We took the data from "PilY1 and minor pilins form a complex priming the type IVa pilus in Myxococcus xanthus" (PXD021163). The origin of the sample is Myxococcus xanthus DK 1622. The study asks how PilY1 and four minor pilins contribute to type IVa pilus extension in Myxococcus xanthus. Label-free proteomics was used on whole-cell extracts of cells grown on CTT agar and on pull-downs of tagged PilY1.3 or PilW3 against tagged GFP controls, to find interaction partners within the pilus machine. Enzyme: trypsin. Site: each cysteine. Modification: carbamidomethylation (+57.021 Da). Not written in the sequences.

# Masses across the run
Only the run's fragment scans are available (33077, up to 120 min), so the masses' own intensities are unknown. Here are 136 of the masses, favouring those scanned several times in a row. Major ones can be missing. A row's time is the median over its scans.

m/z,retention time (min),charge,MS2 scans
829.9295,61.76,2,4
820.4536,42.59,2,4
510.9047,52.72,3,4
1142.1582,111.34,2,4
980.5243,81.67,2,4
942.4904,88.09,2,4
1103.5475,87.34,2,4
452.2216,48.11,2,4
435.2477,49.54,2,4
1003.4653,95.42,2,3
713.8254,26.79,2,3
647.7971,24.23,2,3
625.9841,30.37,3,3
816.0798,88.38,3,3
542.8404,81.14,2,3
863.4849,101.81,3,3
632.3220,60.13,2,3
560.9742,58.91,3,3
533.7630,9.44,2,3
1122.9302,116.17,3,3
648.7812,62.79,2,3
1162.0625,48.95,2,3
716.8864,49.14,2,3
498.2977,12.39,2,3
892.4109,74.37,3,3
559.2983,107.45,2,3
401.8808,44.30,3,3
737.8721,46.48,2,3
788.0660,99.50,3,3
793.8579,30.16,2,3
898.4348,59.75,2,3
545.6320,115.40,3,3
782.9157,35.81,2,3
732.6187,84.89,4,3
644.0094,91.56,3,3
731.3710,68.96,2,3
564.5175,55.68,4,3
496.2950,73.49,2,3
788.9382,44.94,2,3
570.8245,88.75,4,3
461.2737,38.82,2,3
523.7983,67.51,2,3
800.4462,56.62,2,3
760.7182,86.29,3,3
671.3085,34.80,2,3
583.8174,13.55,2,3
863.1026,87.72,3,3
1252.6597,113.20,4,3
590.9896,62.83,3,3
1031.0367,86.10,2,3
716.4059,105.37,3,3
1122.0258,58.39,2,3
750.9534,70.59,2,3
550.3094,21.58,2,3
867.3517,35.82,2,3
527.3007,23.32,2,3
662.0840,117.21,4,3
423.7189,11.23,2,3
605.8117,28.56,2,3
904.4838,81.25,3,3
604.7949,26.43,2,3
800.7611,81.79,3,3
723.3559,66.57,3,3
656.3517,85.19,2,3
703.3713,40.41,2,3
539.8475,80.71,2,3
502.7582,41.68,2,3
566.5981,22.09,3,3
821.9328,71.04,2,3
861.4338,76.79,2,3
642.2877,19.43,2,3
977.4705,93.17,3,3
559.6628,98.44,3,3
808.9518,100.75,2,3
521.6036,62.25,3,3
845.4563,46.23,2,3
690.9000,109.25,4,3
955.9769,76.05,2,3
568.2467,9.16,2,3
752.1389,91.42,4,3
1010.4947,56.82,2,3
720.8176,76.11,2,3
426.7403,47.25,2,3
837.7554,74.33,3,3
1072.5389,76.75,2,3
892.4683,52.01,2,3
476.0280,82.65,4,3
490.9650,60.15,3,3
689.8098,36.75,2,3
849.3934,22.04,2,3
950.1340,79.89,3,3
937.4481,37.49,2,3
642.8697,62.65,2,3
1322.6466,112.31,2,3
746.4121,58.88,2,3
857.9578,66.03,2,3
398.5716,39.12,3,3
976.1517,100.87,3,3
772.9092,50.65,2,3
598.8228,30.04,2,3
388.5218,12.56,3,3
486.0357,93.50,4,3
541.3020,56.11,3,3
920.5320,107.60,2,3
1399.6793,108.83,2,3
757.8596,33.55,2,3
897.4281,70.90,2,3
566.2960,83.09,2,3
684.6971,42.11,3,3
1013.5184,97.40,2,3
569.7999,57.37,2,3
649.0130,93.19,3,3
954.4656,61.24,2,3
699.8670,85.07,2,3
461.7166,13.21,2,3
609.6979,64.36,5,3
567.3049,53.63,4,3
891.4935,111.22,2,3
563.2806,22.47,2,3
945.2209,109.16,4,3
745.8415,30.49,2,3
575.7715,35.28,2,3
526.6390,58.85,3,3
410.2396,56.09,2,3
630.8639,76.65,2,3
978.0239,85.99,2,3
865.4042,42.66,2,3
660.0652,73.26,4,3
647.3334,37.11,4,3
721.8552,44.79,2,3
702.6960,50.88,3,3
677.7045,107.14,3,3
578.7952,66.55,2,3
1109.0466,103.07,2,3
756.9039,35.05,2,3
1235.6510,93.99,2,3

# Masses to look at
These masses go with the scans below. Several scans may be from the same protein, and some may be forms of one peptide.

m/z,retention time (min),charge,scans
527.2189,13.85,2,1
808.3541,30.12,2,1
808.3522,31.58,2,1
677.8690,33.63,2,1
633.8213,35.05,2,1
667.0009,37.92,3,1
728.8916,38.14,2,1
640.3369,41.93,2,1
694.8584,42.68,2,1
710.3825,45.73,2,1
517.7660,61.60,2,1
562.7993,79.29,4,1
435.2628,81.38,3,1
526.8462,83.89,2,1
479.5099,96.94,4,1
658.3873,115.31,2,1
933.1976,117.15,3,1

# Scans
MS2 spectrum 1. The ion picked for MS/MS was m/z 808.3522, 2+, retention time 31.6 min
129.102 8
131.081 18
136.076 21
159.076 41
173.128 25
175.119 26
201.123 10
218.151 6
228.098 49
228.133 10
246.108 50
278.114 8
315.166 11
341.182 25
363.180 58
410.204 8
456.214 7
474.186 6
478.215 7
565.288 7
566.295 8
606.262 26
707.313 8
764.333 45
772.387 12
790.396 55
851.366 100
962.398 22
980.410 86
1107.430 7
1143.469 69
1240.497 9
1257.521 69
Match: SASLNYESGTGADGMR
ID confidence: 99%
Peak labels: 131.081 (a2); 136.076 (imm. Y); 159.076 (b2); 173.128 (int SL-CO); 175.119 (y1); 201.123 (int SL); 228.098 (b3-H2O); 228.133 (int LN); 246.108 (b3); 278.114 (int NY); 315.166 (int SLN); 341.182 (b4-H2O); 363.180 (y3); 456.214 (b5-NH3); 478.215 (y4); 606.262 (y6); 707.313 (y7); 764.333 (y8); 851.366 (y9); 962.398 (y10-H2O); 980.410 (y10); 1143.469 (y11); 1240.497 (y12-NH3); 1257.521 (y12)

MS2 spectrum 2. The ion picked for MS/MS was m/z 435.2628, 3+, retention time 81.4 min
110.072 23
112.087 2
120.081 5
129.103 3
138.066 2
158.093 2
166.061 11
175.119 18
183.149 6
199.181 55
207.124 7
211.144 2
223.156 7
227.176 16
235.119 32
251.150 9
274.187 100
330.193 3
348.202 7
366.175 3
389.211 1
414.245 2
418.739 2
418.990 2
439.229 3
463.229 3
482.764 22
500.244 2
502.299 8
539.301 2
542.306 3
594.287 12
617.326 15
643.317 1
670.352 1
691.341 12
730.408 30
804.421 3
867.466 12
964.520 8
Match: LLLPHLDLDVR
ID confidence: 99%
Peak labels: 110.072 (imm. H); 112.087 (imm. R-NH3); 158.093 (y1-NH3); 175.119 (y1); 183.149 (int LP-CO); 199.181 (a2); 207.124 (int PH-CO); 211.144 (int LP); 223.156 (int HL-CO); 227.176 (b2); 235.119 (int PH); 251.150 (int HL); 274.187 (y2); 348.202 (int LPH); 366.175 (int HLD); 389.211 (y3); 463.229 (int PHLD); 482.764 (y8²⁺); 502.299 (y4); 539.301 (y9²⁺); 617.326 (y5); 691.341 (int PHLDLD); 730.408 (y6); 867.466 (y7); 964.520 (y8)

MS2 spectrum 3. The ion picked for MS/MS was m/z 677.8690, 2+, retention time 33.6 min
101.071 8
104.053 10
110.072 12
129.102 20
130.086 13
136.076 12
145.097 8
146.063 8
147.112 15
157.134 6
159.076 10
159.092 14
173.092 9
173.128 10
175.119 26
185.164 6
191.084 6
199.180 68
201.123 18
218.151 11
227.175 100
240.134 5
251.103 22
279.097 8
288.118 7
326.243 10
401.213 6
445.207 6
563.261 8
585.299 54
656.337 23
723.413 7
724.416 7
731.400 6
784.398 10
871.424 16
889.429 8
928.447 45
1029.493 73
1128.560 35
Match: LLVTGSQAPSPER
ID confidence: 99%
Peak labels: 101.071 (imm. Q); 159.076 (int TG); 173.128 (int VT-CO); 175.119 (y1); 199.180 (a2); 201.123 (int VT); 227.175 (b2); 326.243 (b3); 401.213 (y3); 585.299 (y5); 656.337 (y6); 784.398 (y7); 871.424 (y8); 928.447 (y9); 1029.493 (y10); 1128.560 (y11)

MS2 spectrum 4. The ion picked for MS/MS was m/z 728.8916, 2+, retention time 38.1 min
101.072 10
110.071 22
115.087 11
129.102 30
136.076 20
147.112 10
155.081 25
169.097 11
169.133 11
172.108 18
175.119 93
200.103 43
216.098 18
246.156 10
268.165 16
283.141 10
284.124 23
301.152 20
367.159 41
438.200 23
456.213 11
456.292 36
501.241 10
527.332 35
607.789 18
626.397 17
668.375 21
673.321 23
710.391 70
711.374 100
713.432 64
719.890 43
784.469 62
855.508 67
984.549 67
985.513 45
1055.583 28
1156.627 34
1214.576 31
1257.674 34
Match: QATTAEAASVAPLAR
ID confidence: 99%
Peak labels: 101.072 (a1); 169.097 (int AP); 172.108 (a2); 175.119 (y1); 200.103 (b2); 246.156 (y2); 268.165 (int VAP); 283.141 (b3-H2O); 284.124 (b3-NH3); 301.152 (b3); 456.213 (b5-NH3); 456.292 (y4); 527.332 (y5); 626.397 (y6); 673.321 (b7); 713.432 (y7); 719.890 (p-H2O²⁺); 784.469 (y8); 855.508 (y9); 984.549 (y10); 1055.583 (y11); 1156.627 (y12); 1257.674 (y13)

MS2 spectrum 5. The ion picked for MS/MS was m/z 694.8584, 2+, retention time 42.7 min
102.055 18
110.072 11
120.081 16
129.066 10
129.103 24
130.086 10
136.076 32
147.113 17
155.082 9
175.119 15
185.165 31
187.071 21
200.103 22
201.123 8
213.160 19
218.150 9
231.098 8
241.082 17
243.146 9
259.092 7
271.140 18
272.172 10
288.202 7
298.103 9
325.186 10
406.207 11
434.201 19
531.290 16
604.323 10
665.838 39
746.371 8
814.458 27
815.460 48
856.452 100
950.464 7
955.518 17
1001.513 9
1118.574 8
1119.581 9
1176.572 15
Match: AGAAYVPLDSTAPR
ID confidence: 90%
Peak labels: 129.066 (b2); 136.076 (imm. Y); 175.119 (y1); 200.103 (b3); 243.146 (a4); 271.140 (b4); 272.172 (y2); 406.207 (a5); 434.201 (b5); 531.290 (y5); 856.452 (y8); 955.518 (y9)

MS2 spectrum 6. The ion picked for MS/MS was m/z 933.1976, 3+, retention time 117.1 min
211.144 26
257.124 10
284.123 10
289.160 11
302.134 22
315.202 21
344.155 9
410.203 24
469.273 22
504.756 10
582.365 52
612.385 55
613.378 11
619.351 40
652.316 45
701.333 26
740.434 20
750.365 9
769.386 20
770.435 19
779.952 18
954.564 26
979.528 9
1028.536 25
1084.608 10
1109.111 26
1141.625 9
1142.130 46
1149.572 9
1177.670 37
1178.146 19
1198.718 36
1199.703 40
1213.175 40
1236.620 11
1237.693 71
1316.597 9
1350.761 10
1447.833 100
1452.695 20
Match: LVQQLPPGSMLSVPLPADTLQPLLGGR
ID confidence: 90%
Peak labels: 284.123 (int PAD); 289.160 (y3); 469.273 (b4); 582.365 (b5); 612.385 (y6); 619.351 (y12²⁺); 740.434 (y7); 954.564 (y9); 1237.693 (y12); 1350.761 (b13); 1447.833 (y14)

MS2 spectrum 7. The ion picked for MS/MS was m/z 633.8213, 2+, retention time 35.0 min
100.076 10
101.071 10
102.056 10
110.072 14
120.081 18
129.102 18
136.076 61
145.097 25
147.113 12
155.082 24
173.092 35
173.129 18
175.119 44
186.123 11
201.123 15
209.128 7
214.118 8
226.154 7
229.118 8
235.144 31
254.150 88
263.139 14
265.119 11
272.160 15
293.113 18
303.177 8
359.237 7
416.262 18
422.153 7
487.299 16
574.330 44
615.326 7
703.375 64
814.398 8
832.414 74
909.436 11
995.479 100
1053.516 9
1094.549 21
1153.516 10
Match: ATVYEESAGALR
ID confidence: 99%
Peak labels: 102.056 (imm. E); 136.076 (imm. Y); 145.097 (a2); 155.082 (b2-H2O); 173.092 (b2); 173.129 (int TV-CO); 175.119 (y1); 201.123 (int TV); 235.144 (int VY-CO); 254.150 (b3-H2O); 263.139 (int VY); 265.119 (int YE-CO); 272.160 (b3); 293.113 (int YE); 359.237 (y3); 416.262 (y4); 422.153 (int YEE); 487.299 (y5); 574.330 (y6); 703.375 (y7); 814.398 (y8-H2O); 832.414 (y8); 995.479 (y9); 1094.549 (y10)

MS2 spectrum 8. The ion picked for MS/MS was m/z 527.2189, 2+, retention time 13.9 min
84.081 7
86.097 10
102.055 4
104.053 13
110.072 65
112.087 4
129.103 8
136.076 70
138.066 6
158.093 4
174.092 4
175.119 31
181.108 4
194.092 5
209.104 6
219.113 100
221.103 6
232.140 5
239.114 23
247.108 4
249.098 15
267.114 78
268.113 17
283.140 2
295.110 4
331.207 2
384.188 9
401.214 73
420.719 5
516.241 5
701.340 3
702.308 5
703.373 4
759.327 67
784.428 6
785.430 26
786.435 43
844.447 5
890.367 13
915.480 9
Match: YMGGEDPER
ID confidence: 99%
Peak labels: 102.055 (imm. E); 104.053 (imm. M); 112.087 (imm. R-NH3); 136.076 (imm. Y); 158.093 (y1-NH3); 175.119 (y1); 267.114 (a2); 295.110 (b2); 384.188 (y3-NH3); 401.214 (y3); 516.241 (y4); 702.308 (y6); 759.327 (y7); 890.367 (y8)

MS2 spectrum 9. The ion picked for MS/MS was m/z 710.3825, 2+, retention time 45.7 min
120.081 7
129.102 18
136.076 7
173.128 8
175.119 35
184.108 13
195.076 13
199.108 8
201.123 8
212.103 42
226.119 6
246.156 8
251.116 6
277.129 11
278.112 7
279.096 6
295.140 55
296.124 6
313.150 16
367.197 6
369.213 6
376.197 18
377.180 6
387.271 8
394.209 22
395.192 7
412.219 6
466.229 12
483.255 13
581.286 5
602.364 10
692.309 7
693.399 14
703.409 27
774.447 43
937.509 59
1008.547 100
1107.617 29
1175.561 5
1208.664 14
Match: NPTVAYATSAVAVR
ID confidence: 99%
Peak labels: 136.076 (imm. Y); 173.128 (int TV-CO); 175.119 (y1); 184.108 (a2); 195.076 (b2-NH3); 199.108 (int PT); 201.123 (int TV); 212.103 (b2); 295.140 (b3-H2O); 296.124 (b3-NH3); 313.150 (b3); 369.213 (int PTVA); 394.209 (b4-H2O); 395.192 (b4-NH3); 412.219 (b4); 466.229 (b5-NH3); 483.255 (b5); 602.364 (y6); 703.409 (y7); 774.447 (y8); 937.509 (y9); 1008.547 (y10); 1107.617 (y11); 1208.664 (y12)

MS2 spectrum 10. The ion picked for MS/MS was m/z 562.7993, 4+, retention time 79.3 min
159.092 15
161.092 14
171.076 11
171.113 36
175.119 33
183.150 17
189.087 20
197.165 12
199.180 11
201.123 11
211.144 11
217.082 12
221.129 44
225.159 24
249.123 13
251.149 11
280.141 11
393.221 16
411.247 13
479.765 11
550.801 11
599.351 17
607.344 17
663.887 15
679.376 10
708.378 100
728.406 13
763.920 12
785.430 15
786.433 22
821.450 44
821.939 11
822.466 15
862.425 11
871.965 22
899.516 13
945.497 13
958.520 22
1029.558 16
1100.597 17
Match: GISTFTDAELLAAHLPAEHVR
ID confidence: 99%
Peak labels: 161.092 (int ST-CO); 171.076 (int ST-H2O); 171.113 (b2); 175.119 (y1); 183.150 (int LP-CO); 189.087 (int ST); 201.123 (int IS); 211.144 (int LP); 217.082 (int TD); 221.129 (int TF-CO); 249.123 (int TF); 251.149 (int HL); 280.141 (int AAH); 411.247 (y3); 479.765 (y8²⁺); 550.801 (y10²⁺); 607.344 (y11²⁺); 663.887 (y12²⁺); 708.378 (y6); 728.406 (y13²⁺); 763.920 (y14²⁺); 871.965 (y16²⁺); 945.497 (y17²⁺); 958.520 (y8); 1029.558 (y9); 1100.597 (y10)

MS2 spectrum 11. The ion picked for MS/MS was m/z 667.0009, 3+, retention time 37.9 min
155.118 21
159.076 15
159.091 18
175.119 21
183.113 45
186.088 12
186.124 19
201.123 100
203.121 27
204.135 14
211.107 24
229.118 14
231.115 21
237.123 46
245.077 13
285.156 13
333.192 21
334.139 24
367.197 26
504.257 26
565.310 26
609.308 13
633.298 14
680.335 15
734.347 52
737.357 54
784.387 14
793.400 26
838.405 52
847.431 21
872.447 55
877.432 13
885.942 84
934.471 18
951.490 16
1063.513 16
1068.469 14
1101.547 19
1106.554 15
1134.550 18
Match: EVGQGRPIDEALTEHYGK
ID confidence: 90%
Peak labels: 186.088 (int GQ); 186.124 (y2-H2O); 201.123 (a2); 204.135 (y2); 211.107 (b2-H2O); 229.118 (b2); 245.077 (int DE); 285.156 (int VGQ); 367.197 (y3); 504.257 (y4); 609.308 (b6-H2O); 633.298 (y5); 734.347 (y6); 793.400 (y14²⁺); 847.431 (y7); 877.432 (y16-NH3²⁺); 885.942 (y16²⁺); 934.471 (b9-H2O); 1063.513 (b10-H2O); 1134.550 (b11-H2O)

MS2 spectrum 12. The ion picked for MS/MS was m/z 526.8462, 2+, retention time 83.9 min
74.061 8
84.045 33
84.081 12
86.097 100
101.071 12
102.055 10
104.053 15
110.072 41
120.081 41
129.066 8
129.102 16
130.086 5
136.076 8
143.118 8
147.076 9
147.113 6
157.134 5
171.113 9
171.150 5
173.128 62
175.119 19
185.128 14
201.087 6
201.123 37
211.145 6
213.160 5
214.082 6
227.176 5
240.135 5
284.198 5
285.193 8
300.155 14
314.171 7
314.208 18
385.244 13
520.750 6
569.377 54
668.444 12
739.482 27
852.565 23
Match: SILAVPLLAR
ID confidence: 99%
Peak labels: 86.097 (imm. L/I); 143.118 (int AV-CO); 157.134 (int LA-CO); 171.113 (int AV); 173.128 (a2); 175.119 (y1); 185.128 (int LA); 201.123 (b2); 211.145 (int PL); 227.176 (int IL); 284.198 (int LAV); 285.193 (y5²⁺); 314.208 (b3); 385.244 (b4); 569.377 (y5); 668.444 (y6); 739.482 (y7); 852.565 (y8)

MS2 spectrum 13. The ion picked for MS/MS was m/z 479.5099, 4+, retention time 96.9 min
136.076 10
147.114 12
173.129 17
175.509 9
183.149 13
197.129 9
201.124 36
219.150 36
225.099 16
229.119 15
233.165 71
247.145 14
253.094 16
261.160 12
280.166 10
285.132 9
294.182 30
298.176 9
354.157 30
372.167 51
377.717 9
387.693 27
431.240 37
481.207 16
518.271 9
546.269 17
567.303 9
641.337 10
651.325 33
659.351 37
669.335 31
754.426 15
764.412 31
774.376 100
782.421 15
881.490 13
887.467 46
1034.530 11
Match: FSHPLSLVFLDLDHFK
ID confidence: 99%
Peak labels: 147.114 (y1); 173.129 (int LS-CO); 201.124 (int LS); 219.150 (int VF-CO); 225.099 (int SH); 229.119 (int LD); 233.165 (int FL-CO); 247.145 (int VF); 253.094 (int DH); 261.160 (int FL); 280.166 (int PLS-H2O); 285.132 (int HF); 294.182 (y2); 298.176 (int PLS); 354.157 (b3-H2O); 372.167 (b3); 387.693 (y6²⁺); 431.240 (y3); 481.207 (int DLDH); 546.269 (y4); 567.303 (y9²⁺); 641.337 (y5-H2O); 651.325 (b6-H2O); 659.351 (y5); 669.335 (b6); 754.426 (a7); 764.412 (b7-H2O); 774.376 (y6); 782.421 (b7); 881.490 (b8); 887.467 (y7); 1034.530 (y8)

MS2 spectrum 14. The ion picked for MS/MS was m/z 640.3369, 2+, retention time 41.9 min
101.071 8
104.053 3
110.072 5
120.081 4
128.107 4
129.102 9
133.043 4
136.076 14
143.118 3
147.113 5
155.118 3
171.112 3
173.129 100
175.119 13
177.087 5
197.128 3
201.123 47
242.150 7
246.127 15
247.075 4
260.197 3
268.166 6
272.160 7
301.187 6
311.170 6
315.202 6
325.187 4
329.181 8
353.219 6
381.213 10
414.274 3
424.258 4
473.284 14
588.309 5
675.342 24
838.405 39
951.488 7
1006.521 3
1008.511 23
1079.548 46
Match: TVAGLYSDNAIR
ID confidence: 99%
Peak labels: 136.076 (imm. Y); 143.118 (int VA-CO); 171.112 (int VA); 173.129 (a2); 175.119 (y1); 201.123 (b2); 242.150 (int AGL); 272.160 (b3); 301.187 (a4); 311.170 (b4-H2O); 329.181 (b4); 424.258 (b5-H2O); 473.284 (y4); 588.309 (y5); 675.342 (y6); 838.405 (y7); 951.488 (y8); 1008.511 (y9); 1079.548 (y10)

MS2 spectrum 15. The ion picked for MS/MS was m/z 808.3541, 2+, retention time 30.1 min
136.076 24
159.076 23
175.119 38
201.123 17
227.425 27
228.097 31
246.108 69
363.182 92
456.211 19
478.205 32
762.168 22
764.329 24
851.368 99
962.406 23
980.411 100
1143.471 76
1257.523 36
Same precursor as scan 1. The peaks in common include scan 1's y1, y3, y4, y8, y9, y10, y11 and y12.
Match: SASLNYESGTGADGMR
ID confidence: 99%
Peak labels: 136.076 (imm. Y); 159.076 (b2); 175.119 (y1); 201.123 (int SL); 228.097 (b3-H2O); 246.108 (b3); 363.182 (y3); 456.211 (b5-NH3); 478.205 (y4); 764.329 (y8); 851.368 (y9); 962.406 (y10-H2O); 980.411 (y10); 1143.471 (y11); 1257.523 (y12)

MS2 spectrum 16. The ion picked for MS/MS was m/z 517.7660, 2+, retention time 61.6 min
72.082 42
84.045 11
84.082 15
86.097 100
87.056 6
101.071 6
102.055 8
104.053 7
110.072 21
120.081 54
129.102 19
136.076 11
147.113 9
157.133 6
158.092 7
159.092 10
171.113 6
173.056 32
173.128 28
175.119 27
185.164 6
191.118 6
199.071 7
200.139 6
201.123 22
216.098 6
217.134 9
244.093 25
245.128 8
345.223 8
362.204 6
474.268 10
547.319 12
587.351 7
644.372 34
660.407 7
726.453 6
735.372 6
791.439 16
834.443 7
Match: DGAFGLELGR
ID confidence: 99%
Peak labels: 84.045 (imm. E-H2O); 86.097 (imm. L/I); 102.055 (imm. E); 120.081 (imm. F); 158.092 (y1-NH3); 171.113 (int GL); 173.056 (b2); 175.119 (y1); 216.098 (a3); 244.093 (b3); 345.223 (y3); 474.268 (y4); 587.351 (y5); 644.372 (y6); 791.439 (y7)

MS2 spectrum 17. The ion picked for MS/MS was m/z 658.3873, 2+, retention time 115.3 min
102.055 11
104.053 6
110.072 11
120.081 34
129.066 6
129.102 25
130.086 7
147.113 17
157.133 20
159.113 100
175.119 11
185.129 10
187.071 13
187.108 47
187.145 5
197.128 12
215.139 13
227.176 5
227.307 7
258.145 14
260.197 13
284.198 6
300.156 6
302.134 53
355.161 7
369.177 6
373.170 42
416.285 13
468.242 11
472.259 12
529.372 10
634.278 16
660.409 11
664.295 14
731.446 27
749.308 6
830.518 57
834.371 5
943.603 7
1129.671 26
Match: SVDAIVAMLGVLK
ID confidence: 99%
Peak labels: 104.053 (imm. M); 129.102 (y1-H2O); 130.086 (y1-NH3); 147.113 (y1); 157.133 (int AI-CO); 159.113 (a2); 185.129 (int AI); 187.071 (int DA); 187.108 (b2); 260.197 (y2); 284.198 (int AIV); 300.156 (int DAI); 302.134 (b3); 355.161 (b4-H2O); 373.170 (b4); 416.285 (y4); 468.242 (b5-H2O); 529.372 (y5); 660.409 (y6); 731.446 (y7); 830.518 (y8); 943.603 (y9); 1129.671 (y11)

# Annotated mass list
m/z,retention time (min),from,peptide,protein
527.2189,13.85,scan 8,YMGGEDPER,Peptidase MA-like domain-containing protein (Q1D011)
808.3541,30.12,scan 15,SASLNYESGTGADGMR,Peptidase MA-like domain-containing protein (Q1D011)
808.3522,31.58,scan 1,SASLNYESGTGADGMR,Peptidase MA-like domain-containing protein (Q1D011)
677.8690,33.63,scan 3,LLVTGSQAPSPER,Phenolphthiocerol/phthiocerol polyketide synthase subunit E (Q1D437)
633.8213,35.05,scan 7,ATVYEESAGALR,Peptidase MA-like domain-containing protein (Q1D011)
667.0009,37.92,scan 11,EVGQGRPIDEALTEHYGK,Peptidase MA-like domain-containing protein (Q1D011)
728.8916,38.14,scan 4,QATTAEAASVAPLAR,Phenolphthiocerol/phthiocerol polyketide synthase subunit E (Q1D437)
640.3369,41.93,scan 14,TVAGLYSDNAIR,Peptidase MA-like domain-containing protein (Q1D011)
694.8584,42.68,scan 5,AGAAYVPLDSTAPR,Phenolphthiocerol/phthiocerol polyketide synthase subunit E (Q1D437)
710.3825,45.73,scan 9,NPTVAYATSAVAVR,Peptidase MA-like domain-containing protein (Q1D011)
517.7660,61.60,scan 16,DGAFGLELGR,Peptidase MA-like domain-containing protein (Q1D011)
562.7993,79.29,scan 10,GISTFTDAELLAAHLPAEHVR,Phenolphthiocerol/phthiocerol polyketide synthase subunit E (Q1D437)
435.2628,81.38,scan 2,LLLPHLDLDVR,Phenolphthiocerol/phthiocerol polyketide synthase subunit E (Q1D437)
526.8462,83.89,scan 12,SILAVPLLAR,diguanylate cyclase (Q1D911)
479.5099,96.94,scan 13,FSHPLSLVFLDLDHFK,diguanylate cyclase (Q1D911)
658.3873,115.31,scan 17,SVDAIVAMLGVLK,Phenolphthiocerol/phthiocerol polyketide synthase subunit E (Q1D437)
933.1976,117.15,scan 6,LVQQLPPGSMLSVPLPADTLQPLLGGR,Phenolphthiocerol/phthiocerol polyketide synthase subunit E (Q1D437)

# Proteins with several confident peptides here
- Scans 1, 7, 8, 9, 11, 14, 15 and 16: 7 peptides of Peptidase MA-like domain-containing protein (MXAN_5875, Q1D011). These scans cover residues 88-99, 128-137, 221-236, 308-319, 370-378, 409-422 and 439-456 of its 470 residues.
- Scans 2, 3, 4, 5, 6, 10 and 17: 7 peptides of Phenolphthiocerol/phthiocerol polyketide synthase subunit E (MXAN_4415, Q1D437). These scans cover residues 40-60, 565-575, 655-681, 890-904, 1526-1552 and 1731-1743 of its 2502 residues.
- Scans 12 and 13: 2 peptides of diguanylate cyclase (MXAN_2643, Q1D911). These scans cover residues 125-134 and 212-227 of its 364 residues.